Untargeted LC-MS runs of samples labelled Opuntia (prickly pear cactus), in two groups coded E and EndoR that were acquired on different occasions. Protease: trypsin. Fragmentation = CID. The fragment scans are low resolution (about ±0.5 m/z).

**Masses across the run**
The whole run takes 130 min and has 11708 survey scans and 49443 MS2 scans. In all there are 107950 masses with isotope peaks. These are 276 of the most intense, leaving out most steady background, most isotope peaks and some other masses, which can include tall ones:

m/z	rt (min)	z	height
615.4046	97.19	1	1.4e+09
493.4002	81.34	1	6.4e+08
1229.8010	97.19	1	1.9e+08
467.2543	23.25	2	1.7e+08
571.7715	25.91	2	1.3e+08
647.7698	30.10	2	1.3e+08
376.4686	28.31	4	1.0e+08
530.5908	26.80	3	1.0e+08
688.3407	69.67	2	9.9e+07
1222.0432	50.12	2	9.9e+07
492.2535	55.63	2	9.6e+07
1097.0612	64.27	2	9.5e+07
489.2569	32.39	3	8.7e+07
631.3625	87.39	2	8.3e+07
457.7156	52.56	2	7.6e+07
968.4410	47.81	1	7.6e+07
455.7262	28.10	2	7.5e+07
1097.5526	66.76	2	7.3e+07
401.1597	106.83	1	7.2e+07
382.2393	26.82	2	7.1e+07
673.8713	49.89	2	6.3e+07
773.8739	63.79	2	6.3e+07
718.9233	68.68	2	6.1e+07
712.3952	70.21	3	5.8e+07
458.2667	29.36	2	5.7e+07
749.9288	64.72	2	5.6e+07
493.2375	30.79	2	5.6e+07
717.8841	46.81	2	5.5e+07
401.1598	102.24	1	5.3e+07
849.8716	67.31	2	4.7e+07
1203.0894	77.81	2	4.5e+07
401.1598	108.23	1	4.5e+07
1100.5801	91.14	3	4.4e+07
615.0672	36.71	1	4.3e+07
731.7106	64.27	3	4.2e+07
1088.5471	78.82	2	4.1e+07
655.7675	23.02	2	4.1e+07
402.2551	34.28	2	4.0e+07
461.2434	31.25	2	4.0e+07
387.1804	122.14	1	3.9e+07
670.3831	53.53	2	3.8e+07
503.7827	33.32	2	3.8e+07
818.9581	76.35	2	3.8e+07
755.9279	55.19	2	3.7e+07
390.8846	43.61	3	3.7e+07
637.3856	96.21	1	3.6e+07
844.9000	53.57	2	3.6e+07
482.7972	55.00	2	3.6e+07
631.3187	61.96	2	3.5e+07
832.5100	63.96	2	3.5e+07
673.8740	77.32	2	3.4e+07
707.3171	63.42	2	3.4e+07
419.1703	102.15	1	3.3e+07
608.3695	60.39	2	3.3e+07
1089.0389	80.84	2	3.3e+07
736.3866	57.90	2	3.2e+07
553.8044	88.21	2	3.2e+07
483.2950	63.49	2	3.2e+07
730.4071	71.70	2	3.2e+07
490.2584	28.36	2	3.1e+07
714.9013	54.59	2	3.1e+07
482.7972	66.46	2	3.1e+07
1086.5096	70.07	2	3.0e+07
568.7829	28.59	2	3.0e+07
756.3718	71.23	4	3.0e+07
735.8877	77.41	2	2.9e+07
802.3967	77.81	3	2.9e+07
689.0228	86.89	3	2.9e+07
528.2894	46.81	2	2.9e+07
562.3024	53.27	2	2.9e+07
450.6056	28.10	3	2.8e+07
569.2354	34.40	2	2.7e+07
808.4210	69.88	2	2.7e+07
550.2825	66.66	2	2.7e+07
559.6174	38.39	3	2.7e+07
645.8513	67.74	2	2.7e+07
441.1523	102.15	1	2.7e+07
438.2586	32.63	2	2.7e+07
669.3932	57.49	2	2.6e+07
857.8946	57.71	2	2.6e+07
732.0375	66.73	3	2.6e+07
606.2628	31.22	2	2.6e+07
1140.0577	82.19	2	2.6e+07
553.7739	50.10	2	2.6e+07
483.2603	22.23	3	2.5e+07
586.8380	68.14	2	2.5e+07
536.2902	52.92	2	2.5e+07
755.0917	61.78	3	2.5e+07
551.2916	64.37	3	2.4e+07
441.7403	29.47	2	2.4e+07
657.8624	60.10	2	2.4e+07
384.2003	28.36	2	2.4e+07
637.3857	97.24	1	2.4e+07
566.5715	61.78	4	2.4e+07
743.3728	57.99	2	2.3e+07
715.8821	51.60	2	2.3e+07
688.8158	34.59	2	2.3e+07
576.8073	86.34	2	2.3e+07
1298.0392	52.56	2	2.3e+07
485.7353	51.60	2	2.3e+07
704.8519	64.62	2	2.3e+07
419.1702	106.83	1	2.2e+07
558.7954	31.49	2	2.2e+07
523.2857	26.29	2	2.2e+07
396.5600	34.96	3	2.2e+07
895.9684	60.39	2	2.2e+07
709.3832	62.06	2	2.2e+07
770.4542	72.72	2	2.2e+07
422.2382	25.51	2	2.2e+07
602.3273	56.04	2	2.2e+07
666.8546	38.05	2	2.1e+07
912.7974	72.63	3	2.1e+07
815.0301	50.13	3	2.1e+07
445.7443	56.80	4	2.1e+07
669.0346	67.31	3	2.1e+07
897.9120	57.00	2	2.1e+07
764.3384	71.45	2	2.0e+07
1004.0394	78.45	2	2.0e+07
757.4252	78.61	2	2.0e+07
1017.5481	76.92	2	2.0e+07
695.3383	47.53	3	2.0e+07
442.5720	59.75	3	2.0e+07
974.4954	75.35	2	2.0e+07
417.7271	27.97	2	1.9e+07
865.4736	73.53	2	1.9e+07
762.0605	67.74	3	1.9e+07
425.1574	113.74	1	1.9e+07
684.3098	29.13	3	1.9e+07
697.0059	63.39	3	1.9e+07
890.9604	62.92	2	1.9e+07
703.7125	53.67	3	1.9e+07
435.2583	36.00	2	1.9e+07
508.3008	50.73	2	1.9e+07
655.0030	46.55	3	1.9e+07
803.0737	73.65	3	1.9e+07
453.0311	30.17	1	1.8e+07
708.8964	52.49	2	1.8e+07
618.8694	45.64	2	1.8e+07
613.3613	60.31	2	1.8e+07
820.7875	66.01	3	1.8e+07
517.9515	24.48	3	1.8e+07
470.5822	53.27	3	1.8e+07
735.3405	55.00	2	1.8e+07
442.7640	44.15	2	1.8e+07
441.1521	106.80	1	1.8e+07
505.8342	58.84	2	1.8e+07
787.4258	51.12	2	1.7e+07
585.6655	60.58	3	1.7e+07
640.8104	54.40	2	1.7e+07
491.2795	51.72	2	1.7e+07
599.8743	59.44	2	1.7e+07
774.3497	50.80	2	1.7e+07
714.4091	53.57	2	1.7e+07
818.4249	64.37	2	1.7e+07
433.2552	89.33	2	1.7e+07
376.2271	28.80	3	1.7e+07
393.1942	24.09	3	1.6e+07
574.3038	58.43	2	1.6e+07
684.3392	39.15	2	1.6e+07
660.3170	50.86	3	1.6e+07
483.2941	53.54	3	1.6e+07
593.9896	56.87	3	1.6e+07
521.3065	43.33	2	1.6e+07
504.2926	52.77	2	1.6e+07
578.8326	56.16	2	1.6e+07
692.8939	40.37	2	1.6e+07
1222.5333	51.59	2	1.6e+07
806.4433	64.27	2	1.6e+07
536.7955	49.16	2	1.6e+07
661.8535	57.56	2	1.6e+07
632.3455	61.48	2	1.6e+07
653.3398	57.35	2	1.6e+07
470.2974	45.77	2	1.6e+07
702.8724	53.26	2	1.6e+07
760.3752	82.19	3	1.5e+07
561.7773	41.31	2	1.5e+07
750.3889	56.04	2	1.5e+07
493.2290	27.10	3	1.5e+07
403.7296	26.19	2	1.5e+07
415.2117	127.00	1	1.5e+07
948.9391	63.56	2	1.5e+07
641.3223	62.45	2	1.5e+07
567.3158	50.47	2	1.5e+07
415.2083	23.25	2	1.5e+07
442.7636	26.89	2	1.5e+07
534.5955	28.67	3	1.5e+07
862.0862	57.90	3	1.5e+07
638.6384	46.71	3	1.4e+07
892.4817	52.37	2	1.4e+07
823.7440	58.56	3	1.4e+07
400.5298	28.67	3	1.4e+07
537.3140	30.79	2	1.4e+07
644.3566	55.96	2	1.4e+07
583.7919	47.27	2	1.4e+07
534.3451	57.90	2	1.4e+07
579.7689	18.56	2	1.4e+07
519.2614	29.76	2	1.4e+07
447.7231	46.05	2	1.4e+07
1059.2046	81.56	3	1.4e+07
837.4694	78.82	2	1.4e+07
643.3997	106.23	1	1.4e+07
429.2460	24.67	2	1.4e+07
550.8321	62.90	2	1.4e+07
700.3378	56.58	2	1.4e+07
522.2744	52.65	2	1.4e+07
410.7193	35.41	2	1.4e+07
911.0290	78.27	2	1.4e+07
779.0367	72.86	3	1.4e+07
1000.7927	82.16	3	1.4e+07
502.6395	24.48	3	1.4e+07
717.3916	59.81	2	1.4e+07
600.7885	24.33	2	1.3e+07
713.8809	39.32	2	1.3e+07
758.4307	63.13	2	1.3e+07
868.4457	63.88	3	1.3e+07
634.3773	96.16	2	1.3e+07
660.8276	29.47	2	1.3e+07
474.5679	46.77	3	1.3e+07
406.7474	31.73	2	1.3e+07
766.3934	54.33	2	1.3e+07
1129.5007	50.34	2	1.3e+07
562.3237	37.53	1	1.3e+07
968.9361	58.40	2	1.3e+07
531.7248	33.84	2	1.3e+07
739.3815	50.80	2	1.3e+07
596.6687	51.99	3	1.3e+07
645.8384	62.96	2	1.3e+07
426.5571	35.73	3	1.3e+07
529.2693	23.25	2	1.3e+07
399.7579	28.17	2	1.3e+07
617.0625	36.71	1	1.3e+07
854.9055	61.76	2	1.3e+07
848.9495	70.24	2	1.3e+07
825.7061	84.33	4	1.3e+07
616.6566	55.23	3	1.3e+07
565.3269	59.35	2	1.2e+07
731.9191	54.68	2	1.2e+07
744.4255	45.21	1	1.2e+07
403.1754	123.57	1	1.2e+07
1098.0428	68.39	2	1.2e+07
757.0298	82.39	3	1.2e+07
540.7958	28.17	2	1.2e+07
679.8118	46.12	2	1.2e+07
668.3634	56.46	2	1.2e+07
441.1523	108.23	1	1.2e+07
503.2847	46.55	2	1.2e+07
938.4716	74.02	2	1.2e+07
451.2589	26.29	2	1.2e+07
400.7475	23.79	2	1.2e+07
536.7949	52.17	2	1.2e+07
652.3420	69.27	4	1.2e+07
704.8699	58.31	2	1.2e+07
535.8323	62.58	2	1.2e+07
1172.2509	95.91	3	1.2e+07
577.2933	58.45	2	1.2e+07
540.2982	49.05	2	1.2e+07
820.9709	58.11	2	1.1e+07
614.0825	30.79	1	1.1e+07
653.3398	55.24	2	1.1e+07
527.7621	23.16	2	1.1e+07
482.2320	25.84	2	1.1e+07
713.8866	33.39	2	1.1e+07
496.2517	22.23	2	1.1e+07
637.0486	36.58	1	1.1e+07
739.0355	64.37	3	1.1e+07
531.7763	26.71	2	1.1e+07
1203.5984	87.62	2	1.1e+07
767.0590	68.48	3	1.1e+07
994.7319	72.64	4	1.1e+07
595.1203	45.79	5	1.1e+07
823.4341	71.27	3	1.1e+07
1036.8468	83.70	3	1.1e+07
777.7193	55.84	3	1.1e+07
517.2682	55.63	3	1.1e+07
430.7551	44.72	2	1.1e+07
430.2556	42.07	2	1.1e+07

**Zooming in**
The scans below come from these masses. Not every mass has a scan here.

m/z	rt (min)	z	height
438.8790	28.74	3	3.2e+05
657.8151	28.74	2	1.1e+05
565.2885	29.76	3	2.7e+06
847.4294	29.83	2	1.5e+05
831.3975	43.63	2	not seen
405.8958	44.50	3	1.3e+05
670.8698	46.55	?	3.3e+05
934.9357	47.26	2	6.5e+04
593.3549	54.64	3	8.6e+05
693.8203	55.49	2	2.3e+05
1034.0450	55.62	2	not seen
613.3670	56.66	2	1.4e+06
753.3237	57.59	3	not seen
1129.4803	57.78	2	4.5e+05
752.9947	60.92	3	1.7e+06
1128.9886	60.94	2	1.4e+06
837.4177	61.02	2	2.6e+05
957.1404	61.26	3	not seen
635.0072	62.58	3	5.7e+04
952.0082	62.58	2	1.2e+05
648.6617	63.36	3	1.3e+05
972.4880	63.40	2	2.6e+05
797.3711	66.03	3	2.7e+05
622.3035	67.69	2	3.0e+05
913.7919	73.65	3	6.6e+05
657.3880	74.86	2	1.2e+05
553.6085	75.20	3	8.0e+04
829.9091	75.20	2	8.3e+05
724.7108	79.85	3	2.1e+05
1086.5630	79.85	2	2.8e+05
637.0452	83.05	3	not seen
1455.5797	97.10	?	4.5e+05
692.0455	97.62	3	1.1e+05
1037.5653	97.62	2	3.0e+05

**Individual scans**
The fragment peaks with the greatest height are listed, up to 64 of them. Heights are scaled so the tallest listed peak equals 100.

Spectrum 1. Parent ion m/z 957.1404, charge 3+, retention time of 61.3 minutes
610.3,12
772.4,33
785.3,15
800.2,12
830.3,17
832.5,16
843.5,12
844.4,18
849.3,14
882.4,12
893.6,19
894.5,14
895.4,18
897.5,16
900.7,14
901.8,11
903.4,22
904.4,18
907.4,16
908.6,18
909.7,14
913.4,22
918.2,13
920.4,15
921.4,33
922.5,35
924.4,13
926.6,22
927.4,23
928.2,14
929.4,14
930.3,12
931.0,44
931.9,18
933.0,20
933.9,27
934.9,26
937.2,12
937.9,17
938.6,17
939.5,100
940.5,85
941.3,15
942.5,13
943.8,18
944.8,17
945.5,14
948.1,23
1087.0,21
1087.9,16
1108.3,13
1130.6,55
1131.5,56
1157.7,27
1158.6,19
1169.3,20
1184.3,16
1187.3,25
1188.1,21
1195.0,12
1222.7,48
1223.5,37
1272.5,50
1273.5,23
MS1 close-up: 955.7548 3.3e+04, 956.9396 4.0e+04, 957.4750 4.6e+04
Identified fragments: 1130.6 [y21++], 1272.5 [y24++], 1222.7 [y23++], 1187.3 [y22++], 1087.0 [y20++], 893.6 [y16++], 1108.3 [y10], 610.3 [b7]
Leading candidate: GLGVVAISSNSVVTHPQDGPEFMAEEAK, 0.90

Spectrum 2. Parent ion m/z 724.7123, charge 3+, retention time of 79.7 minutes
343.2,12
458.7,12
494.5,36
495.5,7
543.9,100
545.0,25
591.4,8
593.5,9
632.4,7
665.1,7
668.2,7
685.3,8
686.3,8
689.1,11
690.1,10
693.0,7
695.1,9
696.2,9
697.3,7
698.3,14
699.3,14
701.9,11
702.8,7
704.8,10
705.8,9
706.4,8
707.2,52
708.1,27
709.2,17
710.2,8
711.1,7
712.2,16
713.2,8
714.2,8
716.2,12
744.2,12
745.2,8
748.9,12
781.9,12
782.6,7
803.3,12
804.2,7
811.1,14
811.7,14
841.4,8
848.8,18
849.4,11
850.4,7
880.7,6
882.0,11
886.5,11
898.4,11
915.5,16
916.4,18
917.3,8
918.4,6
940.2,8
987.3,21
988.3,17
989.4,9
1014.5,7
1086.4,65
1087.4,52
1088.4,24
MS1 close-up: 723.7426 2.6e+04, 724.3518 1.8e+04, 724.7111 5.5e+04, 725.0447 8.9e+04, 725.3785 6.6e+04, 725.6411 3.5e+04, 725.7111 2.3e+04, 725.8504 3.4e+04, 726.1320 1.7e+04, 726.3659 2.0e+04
Identified fragments: 543.9 [y11++ or b10++], 1086.4 [y11 or b10], 987.3 [b9], 916.4 [b8], 915.5 [b18++], 343.2 [y3], 803.3 [b7], 898.4 [b8-H2O], 593.5 [y12++], 714.2 [b6-H2O], 685.3 [y14++], 917.3 [b8 isotope], 804.2 [b7 isotope]
Leading candidate: VDC[Carbamidomethyl]PLFAIAVPGDFNGGVPVK, 0.90

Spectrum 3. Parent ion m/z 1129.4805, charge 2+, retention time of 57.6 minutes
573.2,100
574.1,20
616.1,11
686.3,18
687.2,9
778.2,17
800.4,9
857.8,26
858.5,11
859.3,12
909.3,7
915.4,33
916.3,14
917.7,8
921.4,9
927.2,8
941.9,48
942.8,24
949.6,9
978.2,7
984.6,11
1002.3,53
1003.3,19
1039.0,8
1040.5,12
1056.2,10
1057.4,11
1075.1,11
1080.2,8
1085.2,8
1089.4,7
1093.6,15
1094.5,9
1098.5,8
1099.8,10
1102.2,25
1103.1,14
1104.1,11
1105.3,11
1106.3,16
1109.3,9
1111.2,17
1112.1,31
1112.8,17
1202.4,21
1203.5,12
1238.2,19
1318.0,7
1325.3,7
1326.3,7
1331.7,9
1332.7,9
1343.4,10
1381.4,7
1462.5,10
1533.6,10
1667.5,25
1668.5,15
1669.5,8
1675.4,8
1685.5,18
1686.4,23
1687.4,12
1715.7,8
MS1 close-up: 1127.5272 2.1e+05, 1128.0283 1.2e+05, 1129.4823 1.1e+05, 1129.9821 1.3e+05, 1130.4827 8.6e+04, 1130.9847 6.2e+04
Identified fragments: 573.2 [y5], 1002.3 [y9], 915.4 [y8], 1667.5 [b14-H2O], 1686.4 [b14 isotope], 1202.4 [y11], 574.1 [y5 isotope], 1003.3 [y9 isotope], 686.3 [y6], 1685.5 [b14], 778.2 [b6-H2O], 916.3 [y8 isotope], 1203.5 [y11 isotope], 1533.6 [y14], 1056.2 [b8], 1343.4 [b11], 1462.5 [y13], 800.4 [y7], 687.2 [y6 isotope], 927.2 [b7], 1326.3 [b11-NH3], 1325.3 [b11-H2O], 909.3 [b7-H2O]
Leading candidate: EC[Carbamidomethyl]QC[Carbamidomethyl]FAMESISN[Deamidated]NIPSVDR, 0.90 / EC[Carbamidomethyl]QC[Carbamidomethyl]FAMESISNN[Deamidated]IPSVDR, 0.10
Same sequence; the site is what is uncertain.

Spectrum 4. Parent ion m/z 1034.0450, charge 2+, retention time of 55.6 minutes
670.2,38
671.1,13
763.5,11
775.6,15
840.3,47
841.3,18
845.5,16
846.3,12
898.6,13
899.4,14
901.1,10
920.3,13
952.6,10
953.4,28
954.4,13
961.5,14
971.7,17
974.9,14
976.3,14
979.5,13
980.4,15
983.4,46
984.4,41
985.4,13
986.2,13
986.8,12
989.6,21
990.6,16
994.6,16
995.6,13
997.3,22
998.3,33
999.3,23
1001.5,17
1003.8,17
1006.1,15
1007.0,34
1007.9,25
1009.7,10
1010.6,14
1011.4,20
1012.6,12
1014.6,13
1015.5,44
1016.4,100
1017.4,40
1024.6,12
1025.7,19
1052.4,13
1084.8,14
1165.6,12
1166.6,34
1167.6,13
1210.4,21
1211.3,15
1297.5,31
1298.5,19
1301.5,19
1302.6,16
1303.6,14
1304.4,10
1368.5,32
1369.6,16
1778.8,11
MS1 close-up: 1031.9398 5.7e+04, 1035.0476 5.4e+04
Identified fragments: 840.3 [y7], 1015.5 [b11], 670.2 [y5], 1368.5 [y13], 1297.5 [y12], 953.4 [y8], 1210.4 [y11], 1298.5 [y12 isotope], 841.3 [y7 isotope], 1369.6 [y13 isotope], 1211.3 [y11 isotope], 954.4 [y8 isotope], 671.1 [y5 isotope], 1052.4 [y9], 1778.8 [b18]
Leading candidate: LNTVSAIASGTVLGIHEDNR, 0.90

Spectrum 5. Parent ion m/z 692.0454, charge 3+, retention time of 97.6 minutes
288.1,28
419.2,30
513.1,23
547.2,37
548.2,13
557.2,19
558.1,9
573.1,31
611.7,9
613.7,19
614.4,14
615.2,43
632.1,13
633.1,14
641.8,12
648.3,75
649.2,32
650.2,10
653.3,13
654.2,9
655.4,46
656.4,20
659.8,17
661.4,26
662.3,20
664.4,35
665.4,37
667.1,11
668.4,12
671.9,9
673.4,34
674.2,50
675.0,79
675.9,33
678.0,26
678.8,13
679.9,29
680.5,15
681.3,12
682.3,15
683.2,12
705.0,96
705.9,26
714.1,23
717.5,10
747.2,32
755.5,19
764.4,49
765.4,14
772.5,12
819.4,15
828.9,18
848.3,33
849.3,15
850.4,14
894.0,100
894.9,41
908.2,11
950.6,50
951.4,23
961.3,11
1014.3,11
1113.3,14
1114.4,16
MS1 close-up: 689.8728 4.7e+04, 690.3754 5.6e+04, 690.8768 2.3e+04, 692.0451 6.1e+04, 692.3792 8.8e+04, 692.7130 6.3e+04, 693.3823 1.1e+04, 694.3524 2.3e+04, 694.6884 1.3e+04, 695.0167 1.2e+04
Identified fragments: 894.0 [b17++], 705.0 [b14-H2O++], 648.3 [y5], 950.6 [b18++], 764.4 [b15++], 655.4 [b13-H2O++], 547.2 [y4], 664.4 [b13++], 848.3 [y7], 649.2 [y5 isotope], 747.2 [y6], 419.2 [y3], 288.1 [y2], 714.1 [b14++], 513.1 [b5], 755.5 [b15-H2O++], 557.2 [b11++], 613.7 [b12++], 849.3 [y7 isotope], 819.4 [b16-H2O++], 548.2 [y4 isotope], 961.3 [y8]
Leading candidate: LQN[Deamidated]GVTATDLVLTVTQMLR, 0.85 / LQ[Deamidated]NGVTATDLVLTVTQMLR, 0.05
Same sequence; the site is what is uncertain.

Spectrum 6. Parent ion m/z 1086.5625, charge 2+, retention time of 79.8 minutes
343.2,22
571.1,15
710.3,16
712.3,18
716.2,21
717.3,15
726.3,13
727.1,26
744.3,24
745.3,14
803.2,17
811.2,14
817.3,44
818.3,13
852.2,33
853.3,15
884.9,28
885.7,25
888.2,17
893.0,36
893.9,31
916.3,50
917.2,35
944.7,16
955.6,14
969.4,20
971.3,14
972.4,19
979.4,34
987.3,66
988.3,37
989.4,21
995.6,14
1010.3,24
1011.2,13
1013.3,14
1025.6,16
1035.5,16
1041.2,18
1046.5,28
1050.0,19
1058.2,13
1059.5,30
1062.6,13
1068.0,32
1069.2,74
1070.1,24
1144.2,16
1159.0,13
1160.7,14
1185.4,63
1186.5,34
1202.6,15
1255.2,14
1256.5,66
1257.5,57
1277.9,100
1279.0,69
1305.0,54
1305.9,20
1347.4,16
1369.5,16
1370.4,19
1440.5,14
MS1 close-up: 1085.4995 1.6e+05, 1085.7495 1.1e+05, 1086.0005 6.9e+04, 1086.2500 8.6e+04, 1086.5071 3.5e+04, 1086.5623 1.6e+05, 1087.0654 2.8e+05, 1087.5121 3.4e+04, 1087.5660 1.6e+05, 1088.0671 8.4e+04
The same neutral mass as scan 2, at another charge and at about the same time. Recurring here: that scan's b7, b8, b9 and y3.
Identified fragments: 1256.5 [y13], 987.3 [b9], 1185.4 [y12], 1257.5 [y13 isotope], 916.3 [b8], 817.3 [y8], 988.3 [b9 isotope], 917.2 [b8 isotope], 1186.5 [y12 isotope], 979.4 [y19++], 343.2 [y3], 989.4 [y10], 969.4 [b9-H2O], 888.2 [a8], 803.2 [b7], 1369.5 [y14], 971.3 [y10-H2O], 818.3 [y8 isotope]
Leading candidate: VDC[Carbamidomethyl]PLFAIAVPGDFNGGVPVK, 0.90

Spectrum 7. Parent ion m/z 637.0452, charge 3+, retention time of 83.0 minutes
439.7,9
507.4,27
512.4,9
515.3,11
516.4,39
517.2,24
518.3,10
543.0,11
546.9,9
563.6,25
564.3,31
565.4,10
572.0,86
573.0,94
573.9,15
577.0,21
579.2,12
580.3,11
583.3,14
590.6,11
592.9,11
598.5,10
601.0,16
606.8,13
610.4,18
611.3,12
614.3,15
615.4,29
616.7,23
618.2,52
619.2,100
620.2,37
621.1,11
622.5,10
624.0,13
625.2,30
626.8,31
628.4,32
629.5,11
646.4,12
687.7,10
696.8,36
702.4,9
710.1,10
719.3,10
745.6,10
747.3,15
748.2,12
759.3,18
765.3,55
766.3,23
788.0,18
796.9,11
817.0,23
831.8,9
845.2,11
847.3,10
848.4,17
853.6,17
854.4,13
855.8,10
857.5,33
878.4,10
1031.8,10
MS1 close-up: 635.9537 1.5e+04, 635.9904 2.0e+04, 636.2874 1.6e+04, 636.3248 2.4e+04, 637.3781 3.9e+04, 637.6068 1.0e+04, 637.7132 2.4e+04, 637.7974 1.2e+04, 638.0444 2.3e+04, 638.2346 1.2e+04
Identified fragments: 573.0 [b10++], 765.3 [y7], 618.2 [y6], 516.4 [b9++], 696.8 [b12++], 817.0 [y15++], 853.6 [b15++], 614.3 [b5-NH3], 646.4 [b11++], 796.9 [b14++], 878.4 [y8], 439.7 [y8++]
Leading candidate: YITRPSLSLLFTSLLGK, 0.99

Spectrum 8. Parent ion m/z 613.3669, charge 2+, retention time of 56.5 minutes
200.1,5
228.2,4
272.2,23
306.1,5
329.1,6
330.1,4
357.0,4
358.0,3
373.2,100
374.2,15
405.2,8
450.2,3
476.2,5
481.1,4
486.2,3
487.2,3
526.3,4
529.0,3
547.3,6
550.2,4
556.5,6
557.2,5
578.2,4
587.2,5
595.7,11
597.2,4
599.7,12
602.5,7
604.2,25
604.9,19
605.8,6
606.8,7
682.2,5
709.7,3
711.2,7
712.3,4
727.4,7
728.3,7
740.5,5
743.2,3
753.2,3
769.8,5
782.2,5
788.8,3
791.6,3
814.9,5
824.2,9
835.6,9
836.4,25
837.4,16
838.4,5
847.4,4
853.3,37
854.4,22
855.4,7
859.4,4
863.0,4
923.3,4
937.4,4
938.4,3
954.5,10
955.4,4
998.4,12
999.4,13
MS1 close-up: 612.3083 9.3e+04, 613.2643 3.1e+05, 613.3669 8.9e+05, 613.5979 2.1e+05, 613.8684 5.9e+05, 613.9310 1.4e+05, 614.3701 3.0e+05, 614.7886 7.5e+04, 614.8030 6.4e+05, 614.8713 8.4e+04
Identified fragments: 373.2 [y3], 853.3 [b8], 836.4 [b8-NH3], 604.2 [p-H2O++], 272.2 [y2], 854.4 [b8 isotope], 837.4 [b8-NH3 isotope], 374.2 [y3 isotope], 998.4 [y9], 954.5 [b9], 835.6 [b8-H2O], 727.4 [y6], 200.1 [a2], 740.5 [b7], 228.2 [b2], 481.1 [b5-H2O], 955.4 [b9 isotope], 486.2 [y4]
Leading candidate: NIGTLQLLTPR, 0.99

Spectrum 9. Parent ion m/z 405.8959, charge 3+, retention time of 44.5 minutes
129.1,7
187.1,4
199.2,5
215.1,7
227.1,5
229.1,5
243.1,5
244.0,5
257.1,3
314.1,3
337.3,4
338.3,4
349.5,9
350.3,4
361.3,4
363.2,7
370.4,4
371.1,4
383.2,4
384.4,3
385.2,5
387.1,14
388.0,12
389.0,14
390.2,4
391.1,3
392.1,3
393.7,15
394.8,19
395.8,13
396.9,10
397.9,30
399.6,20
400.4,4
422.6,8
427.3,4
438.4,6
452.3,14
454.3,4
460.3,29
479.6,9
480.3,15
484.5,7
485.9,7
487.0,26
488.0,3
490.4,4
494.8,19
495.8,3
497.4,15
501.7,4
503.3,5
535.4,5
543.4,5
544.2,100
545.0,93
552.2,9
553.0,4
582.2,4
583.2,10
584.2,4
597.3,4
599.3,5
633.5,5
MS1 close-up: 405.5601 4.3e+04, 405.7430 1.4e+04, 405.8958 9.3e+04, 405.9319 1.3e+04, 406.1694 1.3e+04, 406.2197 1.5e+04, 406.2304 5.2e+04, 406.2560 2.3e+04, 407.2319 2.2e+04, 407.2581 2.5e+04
Identified fragments: 544.2 [y9++], 487.0 [b8++], 480.3 [y8++]
Leading candidate: KKDNMLLEPK, 0.25

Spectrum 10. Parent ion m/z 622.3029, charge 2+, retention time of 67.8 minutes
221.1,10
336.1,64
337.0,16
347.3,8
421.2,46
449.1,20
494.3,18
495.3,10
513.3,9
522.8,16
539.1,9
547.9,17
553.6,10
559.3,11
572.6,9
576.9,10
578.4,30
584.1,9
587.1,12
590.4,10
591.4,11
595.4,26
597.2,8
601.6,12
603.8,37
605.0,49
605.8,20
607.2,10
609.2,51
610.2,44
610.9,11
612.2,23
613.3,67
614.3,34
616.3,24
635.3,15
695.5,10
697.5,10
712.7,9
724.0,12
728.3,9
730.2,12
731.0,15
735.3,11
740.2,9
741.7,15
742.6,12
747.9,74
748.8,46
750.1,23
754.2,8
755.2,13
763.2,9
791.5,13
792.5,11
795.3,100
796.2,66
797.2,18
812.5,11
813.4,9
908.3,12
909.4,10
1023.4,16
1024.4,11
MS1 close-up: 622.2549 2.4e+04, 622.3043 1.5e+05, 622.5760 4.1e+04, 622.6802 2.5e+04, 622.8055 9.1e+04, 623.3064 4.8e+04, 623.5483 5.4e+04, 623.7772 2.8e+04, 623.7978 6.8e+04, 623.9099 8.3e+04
Identified fragments: 795.3 [y6], 613.3 [p-H2O++], 796.2 [y6 isotope], 336.1 [b3], 609.2 [y5], 449.1 [b4], 494.3 [y4], 1023.4 [y8], 635.3 [b5], 908.3 [y7], 1024.4 [y8 isotope], 221.1 [b2]
Leading candidate: YGDIWDFTVK, 0.50 / YGDLWDFTVK, 0.50
Mass alone cannot separate the I and L versions.

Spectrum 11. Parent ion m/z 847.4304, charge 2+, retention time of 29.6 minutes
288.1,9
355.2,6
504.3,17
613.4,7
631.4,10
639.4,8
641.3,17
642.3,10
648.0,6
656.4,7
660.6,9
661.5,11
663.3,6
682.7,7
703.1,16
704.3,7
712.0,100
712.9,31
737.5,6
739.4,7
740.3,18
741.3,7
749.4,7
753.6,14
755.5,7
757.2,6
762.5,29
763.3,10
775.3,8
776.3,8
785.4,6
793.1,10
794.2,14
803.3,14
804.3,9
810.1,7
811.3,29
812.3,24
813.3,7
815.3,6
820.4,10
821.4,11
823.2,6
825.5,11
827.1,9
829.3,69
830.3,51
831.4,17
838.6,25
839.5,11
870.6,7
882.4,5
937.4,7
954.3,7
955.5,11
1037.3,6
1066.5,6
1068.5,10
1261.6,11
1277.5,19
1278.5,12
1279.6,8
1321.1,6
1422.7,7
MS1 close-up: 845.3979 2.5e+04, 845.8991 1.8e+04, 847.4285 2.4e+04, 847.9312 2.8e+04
Identified fragments: 712.0 [y12++], 762.5 [y13++], 838.6 [p-H2O++], 1277.5 [b12], 740.3 [y6], 641.3 [y5], 504.3 [y4], 753.6 [y13-H2O++], 1278.5 [b12 isotope], 825.5 [b8], 1068.5 [y9], 288.1 [y2], 639.4 [b12++], 954.3 [b9], 741.3 [y6 isotope], 937.4 [b9-NH3], 1422.7 [y12], 663.3 [y11++]
Leading candidate: VATPEQAQEVHSELR, 0.99

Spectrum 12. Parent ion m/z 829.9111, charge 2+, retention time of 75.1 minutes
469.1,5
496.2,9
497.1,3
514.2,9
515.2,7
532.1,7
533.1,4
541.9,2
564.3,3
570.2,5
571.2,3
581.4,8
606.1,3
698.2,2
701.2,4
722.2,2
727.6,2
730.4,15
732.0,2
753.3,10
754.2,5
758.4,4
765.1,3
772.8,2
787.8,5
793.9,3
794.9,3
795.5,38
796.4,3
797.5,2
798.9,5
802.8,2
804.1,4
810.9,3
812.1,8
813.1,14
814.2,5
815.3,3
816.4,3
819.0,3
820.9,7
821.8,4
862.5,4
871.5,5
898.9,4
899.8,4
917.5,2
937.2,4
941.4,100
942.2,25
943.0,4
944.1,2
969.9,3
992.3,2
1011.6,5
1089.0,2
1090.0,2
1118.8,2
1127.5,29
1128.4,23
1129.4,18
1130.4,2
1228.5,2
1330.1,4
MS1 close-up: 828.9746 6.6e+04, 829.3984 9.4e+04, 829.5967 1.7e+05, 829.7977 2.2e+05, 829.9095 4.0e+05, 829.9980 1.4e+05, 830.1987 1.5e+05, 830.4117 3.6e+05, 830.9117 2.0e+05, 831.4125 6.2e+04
Identified fragments: 941.4 [b9-NH3], 1127.5 [y9], 942.2 [b9-NH3 isotope], 1128.4 [y9 isotope], 514.2 [b5-H2O], 532.1 [b5], 570.2 [y4], 469.1 [y3], 701.2 [y5], 533.1 [b5 isotope], 564.3 [y9++]
Leading candidate: TVETTPSELMTFFR, 0.99

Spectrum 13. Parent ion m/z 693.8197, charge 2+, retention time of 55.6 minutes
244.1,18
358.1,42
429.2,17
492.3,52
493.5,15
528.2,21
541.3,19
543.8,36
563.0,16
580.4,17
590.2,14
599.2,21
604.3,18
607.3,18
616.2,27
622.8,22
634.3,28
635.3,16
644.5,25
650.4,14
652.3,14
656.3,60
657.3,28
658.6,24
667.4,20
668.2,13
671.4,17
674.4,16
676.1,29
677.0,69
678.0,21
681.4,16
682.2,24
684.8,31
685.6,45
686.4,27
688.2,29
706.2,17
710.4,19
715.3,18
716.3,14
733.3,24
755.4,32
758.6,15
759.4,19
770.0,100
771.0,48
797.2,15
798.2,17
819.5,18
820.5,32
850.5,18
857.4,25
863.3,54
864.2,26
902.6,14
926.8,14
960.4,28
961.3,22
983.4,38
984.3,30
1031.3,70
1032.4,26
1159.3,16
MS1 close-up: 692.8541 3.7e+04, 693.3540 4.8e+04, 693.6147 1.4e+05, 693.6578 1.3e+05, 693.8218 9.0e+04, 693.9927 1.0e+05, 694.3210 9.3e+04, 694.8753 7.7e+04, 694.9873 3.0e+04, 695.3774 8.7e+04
Identified fragments: 1031.3 [y8], 684.8 [p-H2O++], 634.3 [y5], 960.4 [y7], 1032.4 [y8 isotope], 850.5 [b7-H2O], 244.1 [y2-H2O], 580.4 [y9++], 1159.3 [y9], 797.2 [y6], 590.2 [b5]
Leading candidate: NLQAYYDAWDK, 0.90

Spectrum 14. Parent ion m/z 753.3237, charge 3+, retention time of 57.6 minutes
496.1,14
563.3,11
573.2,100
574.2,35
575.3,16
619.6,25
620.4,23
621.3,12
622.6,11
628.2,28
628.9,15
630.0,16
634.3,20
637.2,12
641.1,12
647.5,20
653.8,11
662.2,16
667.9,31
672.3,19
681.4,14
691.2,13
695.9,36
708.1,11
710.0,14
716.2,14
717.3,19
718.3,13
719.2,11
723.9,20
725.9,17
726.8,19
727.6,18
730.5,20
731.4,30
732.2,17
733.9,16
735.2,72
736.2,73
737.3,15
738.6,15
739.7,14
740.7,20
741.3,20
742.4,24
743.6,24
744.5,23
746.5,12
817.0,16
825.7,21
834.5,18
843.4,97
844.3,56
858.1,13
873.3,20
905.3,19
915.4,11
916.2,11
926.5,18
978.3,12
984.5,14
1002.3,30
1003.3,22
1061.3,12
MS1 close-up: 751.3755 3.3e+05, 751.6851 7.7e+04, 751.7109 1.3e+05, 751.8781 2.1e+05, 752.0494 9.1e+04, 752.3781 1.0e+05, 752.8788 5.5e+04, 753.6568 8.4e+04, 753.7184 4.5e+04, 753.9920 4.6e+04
Identified fragments: 573.2 [y5], 843.4 [b14++], 574.2 [y5 isotope], 1002.3 [y9], 1003.3 [y9 isotope], 672.3 [b11++], 915.4 [y8]
Leading candidate: EC[Carbamidomethyl]QC[Carbamidomethyl]FAMESISN[Deamidated]NIPSVDR, 0.35 / EC[Carbamidomethyl]QC[Carbamidomethyl]FAMESISNN[Deamidated]IPSVDR, 0.20
Same sequence; the site is what is uncertain.

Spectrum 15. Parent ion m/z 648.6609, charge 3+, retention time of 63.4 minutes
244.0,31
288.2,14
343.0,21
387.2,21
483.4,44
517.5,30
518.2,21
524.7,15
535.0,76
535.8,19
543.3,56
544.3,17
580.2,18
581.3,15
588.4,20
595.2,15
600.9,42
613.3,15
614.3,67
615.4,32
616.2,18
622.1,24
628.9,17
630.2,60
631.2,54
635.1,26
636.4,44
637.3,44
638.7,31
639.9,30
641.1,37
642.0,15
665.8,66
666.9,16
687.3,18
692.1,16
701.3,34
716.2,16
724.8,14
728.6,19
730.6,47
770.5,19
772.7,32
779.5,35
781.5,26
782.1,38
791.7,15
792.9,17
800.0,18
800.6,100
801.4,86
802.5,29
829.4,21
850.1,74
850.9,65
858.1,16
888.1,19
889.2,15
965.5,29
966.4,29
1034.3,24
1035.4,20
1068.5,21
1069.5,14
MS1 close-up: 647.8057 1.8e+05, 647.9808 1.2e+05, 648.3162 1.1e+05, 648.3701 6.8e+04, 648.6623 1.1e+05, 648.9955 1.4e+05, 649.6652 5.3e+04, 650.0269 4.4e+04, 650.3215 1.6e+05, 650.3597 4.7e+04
Identified fragments: 614.3 [y6], 665.8 [b14++], 543.3 [y5], 779.5 [b17++], 701.3 [b15++], 615.4 [y6 isotope], 244.0 [b3], 387.2 [y3], 888.1 [b9], 544.3 [y5 isotope], 716.2 [b7], 288.2 [y2]
Leading candidate: ADGDEEVTAAGSNIAGVVLR, 0.90

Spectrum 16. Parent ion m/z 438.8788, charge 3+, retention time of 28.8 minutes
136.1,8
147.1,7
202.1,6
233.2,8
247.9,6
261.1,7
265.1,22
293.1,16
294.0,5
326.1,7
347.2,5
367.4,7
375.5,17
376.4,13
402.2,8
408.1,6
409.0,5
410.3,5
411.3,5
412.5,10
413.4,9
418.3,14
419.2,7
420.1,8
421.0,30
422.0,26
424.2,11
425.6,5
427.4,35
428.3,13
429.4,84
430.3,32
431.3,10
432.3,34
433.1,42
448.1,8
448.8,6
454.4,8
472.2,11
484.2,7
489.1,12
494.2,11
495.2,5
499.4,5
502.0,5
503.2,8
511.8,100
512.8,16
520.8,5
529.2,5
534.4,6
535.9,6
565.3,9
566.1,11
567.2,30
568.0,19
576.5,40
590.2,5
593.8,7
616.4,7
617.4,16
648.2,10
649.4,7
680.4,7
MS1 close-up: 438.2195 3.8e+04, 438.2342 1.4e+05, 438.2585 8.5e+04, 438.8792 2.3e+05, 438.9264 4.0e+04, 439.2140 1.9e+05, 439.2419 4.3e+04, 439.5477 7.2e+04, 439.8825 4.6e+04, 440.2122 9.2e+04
Identified fragments: 511.8 [y9++], 433.1 [p-H2O+++], 576.5 [y10++], 265.1 [a2], 293.1 [b2], 494.2 [y4], 565.3 [y5], 454.4 [y8++], 680.4 [y6], 147.1 [y1], 408.1 [b3], 347.2 [y3], 411.3 [b7++]
Leading candidate: YEDKVDAFAEK, 0.99

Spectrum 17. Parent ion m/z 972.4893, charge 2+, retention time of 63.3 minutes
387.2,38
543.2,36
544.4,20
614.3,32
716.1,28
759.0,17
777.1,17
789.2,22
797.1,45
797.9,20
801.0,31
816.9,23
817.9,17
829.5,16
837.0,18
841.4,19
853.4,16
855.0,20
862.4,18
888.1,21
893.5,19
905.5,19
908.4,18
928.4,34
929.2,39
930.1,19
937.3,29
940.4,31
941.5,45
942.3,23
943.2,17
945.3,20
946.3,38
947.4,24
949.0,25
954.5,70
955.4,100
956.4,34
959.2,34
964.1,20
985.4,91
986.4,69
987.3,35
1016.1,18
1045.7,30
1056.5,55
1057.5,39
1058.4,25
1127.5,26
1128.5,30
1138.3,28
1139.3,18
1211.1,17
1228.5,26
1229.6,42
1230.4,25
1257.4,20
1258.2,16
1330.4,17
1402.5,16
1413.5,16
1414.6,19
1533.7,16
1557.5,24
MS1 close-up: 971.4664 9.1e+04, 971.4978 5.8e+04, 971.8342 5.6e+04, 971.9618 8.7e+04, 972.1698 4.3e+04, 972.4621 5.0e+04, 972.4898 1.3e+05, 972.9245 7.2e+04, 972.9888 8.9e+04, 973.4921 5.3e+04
The same neutral mass as scan 15, at another charge and at about the same time. Recurring here: scan 15's b7, b9, y3, y5 and y6.
Identified fragments: 985.4 [y10], 986.4 [y10 isotope], 1056.5 [y11], 1057.5 [y11 isotope], 387.2 [y3], 543.2 [y5], 959.2 [b10], 928.4 [y9], 614.3 [y6], 716.1 [b7], 1127.5 [y12], 1228.5 [y13], 1557.5 [b17], 789.2 [a8], 888.1 [b9], 841.4 [y8], 1016.1 [b11], 1330.4 [b14]
Leading candidate: ADGDEEVTAAGSNIAGVVLR, 0.99

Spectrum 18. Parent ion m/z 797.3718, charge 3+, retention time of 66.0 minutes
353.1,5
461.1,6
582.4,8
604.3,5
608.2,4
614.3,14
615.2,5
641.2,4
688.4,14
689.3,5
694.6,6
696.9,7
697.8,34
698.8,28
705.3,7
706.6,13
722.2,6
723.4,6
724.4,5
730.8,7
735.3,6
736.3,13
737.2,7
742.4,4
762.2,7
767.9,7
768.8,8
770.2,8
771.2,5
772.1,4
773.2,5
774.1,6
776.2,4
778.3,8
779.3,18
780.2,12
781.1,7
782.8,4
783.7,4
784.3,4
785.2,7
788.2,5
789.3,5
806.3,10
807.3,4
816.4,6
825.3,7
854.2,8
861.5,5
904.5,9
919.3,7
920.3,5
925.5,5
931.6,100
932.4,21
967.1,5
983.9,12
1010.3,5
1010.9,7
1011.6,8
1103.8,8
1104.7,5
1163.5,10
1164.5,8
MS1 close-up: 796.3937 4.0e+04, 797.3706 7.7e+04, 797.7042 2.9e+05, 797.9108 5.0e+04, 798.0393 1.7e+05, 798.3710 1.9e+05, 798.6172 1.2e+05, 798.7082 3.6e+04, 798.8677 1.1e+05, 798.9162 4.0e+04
Identified fragments: 614.3 [b10++], 688.4 [y7-NH3], 706.6 [y13-H2O++], 736.3 [b12++ or y19+++], 806.3 [y8], 1163.5 [y11], 1103.8 [y19++], 768.8 [y20+++], 582.4 [y11++], 1164.5 [y11 isotope], 705.3 [y7], 689.3 [y7-NH3 isotope], 967.1 [y17++], 604.3 [y6], 807.3 [y8 isotope]
Leading candidate: SPWSC[Carbamidomethyl]LDDHEPFLTTADSAIK, 0.90

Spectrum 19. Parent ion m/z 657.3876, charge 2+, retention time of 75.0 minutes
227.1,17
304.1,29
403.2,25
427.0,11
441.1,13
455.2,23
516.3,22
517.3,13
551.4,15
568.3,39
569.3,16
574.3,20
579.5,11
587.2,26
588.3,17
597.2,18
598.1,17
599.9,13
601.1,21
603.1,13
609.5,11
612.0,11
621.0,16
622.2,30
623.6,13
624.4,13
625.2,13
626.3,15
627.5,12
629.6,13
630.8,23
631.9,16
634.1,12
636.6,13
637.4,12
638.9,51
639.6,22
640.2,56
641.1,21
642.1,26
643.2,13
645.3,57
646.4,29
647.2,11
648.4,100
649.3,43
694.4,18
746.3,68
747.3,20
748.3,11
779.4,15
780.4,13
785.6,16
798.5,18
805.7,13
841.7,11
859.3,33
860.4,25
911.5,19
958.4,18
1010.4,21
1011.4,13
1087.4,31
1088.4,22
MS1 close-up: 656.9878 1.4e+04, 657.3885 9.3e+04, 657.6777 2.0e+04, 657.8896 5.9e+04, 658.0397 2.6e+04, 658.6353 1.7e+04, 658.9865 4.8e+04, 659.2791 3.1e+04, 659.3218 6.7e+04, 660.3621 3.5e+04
Identified fragments: 648.4 [p-H2O++], 746.3 [y6], 645.3 [y5], 568.3 [b5], 859.3 [y7], 1087.4 [y9], 304.1 [y2], 646.4 [y5 isotope], 403.2 [y3], 455.2 [b4], 516.3 [y4], 1088.4 [y9 isotope], 747.3 [y6 isotope], 911.5 [b8], 798.5 [b7], 958.4 [y8], 227.1 [b2], 569.3 [b5 isotope]
Leading candidate: LIEVLTELVER, 0.99

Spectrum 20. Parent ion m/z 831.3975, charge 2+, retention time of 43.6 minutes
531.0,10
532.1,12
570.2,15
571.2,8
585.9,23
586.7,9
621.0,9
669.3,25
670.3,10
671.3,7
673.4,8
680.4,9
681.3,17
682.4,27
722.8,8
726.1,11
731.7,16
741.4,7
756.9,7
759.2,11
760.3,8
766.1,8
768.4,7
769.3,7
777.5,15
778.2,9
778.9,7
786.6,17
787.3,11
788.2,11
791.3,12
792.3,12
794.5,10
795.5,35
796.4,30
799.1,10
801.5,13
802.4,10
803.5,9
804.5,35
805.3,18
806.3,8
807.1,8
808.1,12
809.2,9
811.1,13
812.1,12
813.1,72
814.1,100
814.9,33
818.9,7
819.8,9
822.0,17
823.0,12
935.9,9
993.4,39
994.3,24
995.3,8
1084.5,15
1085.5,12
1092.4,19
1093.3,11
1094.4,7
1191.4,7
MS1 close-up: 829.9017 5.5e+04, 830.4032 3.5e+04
Identified fragments: 993.4 [y9], 669.3 [b8], 994.3 [y9 isotope], 1092.4 [y10], 570.2 [b7], 1093.3 [y10 isotope], 670.3 [b8 isotope], 722.8 [y14-H2O++], 571.2 [b7 isotope], 1191.4 [y11]
Leading candidate: AAGAAEVVGDNDGNVFR, 0.90

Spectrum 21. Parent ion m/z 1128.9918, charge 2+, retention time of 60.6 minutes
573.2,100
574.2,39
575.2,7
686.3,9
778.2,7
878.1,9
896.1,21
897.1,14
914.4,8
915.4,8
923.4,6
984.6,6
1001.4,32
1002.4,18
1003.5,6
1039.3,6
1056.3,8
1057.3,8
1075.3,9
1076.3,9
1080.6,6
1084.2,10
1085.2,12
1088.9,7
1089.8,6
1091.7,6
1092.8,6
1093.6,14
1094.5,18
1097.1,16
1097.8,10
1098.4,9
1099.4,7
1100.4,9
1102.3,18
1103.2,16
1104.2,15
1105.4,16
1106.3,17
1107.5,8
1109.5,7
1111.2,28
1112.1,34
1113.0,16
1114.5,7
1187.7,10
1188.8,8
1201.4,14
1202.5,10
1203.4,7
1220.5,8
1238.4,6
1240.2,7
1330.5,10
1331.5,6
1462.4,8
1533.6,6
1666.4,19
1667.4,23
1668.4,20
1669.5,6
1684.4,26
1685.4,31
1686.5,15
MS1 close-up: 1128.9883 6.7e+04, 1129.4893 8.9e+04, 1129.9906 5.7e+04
Against scan 3, this peptide measures about 0.98 Da lighter. Shared peaks include scan 3's b8, y5 and y6.
Identified fragments: 573.2 [y5], 574.2 [y5 isotope], 1001.4 [y9], 1685.4 [b14 isotope], 1684.4 [b14], 1667.4 [b14-NH3], 1668.4 [b14-NH3 isotope], 1666.4 [b14-H2O], 1002.4 [y9 isotope], 1201.4 [y11], 1330.5 [y12], 1202.5 [y11 isotope], 686.3 [y6], 1056.3 [b8], 914.4 [y8], 1114.5 [y10], 778.2 [b6-H2O], 1039.3 [b8-NH3], 1331.5 [y12 isotope], 1238.4 [b10-H2O]
Leading candidate: EC[Carbamidomethyl]QC[Carbamidomethyl]FAMESISNNIPSVDR, 0.90

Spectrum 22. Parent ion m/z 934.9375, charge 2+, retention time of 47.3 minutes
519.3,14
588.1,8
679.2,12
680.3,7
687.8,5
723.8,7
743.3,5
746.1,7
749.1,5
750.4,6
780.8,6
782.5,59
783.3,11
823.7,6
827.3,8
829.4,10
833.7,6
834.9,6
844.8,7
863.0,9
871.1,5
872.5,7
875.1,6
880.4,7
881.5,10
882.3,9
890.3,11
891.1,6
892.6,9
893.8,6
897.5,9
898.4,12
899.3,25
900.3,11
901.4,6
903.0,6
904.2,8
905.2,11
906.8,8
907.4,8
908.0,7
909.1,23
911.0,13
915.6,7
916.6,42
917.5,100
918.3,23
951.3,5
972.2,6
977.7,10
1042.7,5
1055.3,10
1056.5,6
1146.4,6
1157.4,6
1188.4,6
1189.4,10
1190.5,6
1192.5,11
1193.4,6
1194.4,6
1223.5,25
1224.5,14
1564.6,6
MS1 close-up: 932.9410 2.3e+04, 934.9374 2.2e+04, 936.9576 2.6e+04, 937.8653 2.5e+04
Identified fragments: 519.3 [y5], 1192.5 [y11], 905.2 [y8], 827.3 [y16++], 1193.4 [y11 isotope]
Leading candidate: VDSSSAEGDDC[Carbamidomethyl]LITISAK at M+1, 0.45

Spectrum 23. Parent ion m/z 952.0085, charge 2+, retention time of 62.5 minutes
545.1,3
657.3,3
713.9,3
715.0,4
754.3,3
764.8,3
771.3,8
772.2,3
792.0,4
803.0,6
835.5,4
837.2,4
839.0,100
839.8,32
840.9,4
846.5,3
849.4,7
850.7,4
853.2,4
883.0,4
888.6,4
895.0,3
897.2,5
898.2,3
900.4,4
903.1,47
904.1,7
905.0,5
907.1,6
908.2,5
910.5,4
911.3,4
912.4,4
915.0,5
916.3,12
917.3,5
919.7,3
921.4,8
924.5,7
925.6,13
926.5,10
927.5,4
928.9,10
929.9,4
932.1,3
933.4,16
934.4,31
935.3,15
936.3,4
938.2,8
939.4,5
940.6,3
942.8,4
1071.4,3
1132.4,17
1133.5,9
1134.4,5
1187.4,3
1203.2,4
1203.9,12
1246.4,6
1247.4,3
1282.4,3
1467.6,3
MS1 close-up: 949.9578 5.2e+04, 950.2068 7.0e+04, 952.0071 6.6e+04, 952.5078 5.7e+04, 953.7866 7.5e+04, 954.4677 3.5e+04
Identified fragments: 839.0 [y15++], 1132.4 [y10], 925.6 [b9], 1133.5 [y10 isotope], 771.3 [b7], 849.4 [y7], 1246.4 [y11], 1247.4 [y11 isotope], 772.2 [b7 isotope], 754.3 [b7-NH3], 657.3 [b6]
Leading candidate: ILPIGYNPGEATQFVQR, 0.90

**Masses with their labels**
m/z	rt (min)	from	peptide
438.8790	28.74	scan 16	YEDKVDAFAEK
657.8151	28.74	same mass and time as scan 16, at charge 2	YEDKVDAFAEK
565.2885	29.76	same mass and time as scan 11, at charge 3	VATPEQAQEVHSELR
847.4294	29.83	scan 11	VATPEQAQEVHSELR
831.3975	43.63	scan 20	AAGAAEVVGDNDGNVFR
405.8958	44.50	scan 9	KKDNMLLEPK (only a guess)
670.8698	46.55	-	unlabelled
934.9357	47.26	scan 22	VDSSSAEGDDC[Carbamidomethyl]LITISAK at M+1 (only a guess)
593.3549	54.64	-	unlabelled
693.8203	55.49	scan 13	NLQAYYDAWDK
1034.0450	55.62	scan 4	LNTVSAIASGTVLGIHEDNR
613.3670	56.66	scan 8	NIGTLQLLTPR
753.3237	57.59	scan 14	EC[Carbamidomethyl]QC[Carbamidomethyl]FAMESISN[Deamidated]NIPSVDR (only a guess)
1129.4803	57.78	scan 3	EC[Carbamidomethyl]QC[Carbamidomethyl]FAMESISN[Deamidated]NIPSVDR (site uncertain)
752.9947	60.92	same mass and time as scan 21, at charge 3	EC[Carbamidomethyl]QC[Carbamidomethyl]FAMESISNNIPSVDR
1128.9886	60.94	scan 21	EC[Carbamidomethyl]QC[Carbamidomethyl]FAMESISNNIPSVDR
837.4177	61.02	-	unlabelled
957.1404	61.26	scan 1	GLGVVAISSNSVVTHPQDGPEFMAEEAK
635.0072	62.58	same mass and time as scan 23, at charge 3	ILPIGYNPGEATQFVQR
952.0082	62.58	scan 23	ILPIGYNPGEATQFVQR
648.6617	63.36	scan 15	ADGDEEVTAAGSNIAGVVLR
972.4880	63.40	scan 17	ADGDEEVTAAGSNIAGVVLR
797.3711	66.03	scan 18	SPWSC[Carbamidomethyl]LDDHEPFLTTADSAIK
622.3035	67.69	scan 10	YGDIWDFTVK (I or L uncertain)
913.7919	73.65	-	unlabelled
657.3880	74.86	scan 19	LIEVLTELVER
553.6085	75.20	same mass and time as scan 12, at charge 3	TVETTPSELMTFFR
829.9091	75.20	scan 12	TVETTPSELMTFFR
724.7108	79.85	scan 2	VDC[Carbamidomethyl]PLFAIAVPGDFNGGVPVK
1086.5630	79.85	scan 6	VDC[Carbamidomethyl]PLFAIAVPGDFNGGVPVK
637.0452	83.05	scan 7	YITRPSLSLLFTSLLGK
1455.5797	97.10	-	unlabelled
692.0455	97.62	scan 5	LQN[Deamidated]GVTATDLVLTVTQMLR (site uncertain)
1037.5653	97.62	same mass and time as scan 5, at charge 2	LQN[Deamidated]GVTATDLVLTVTQMLR (site uncertain)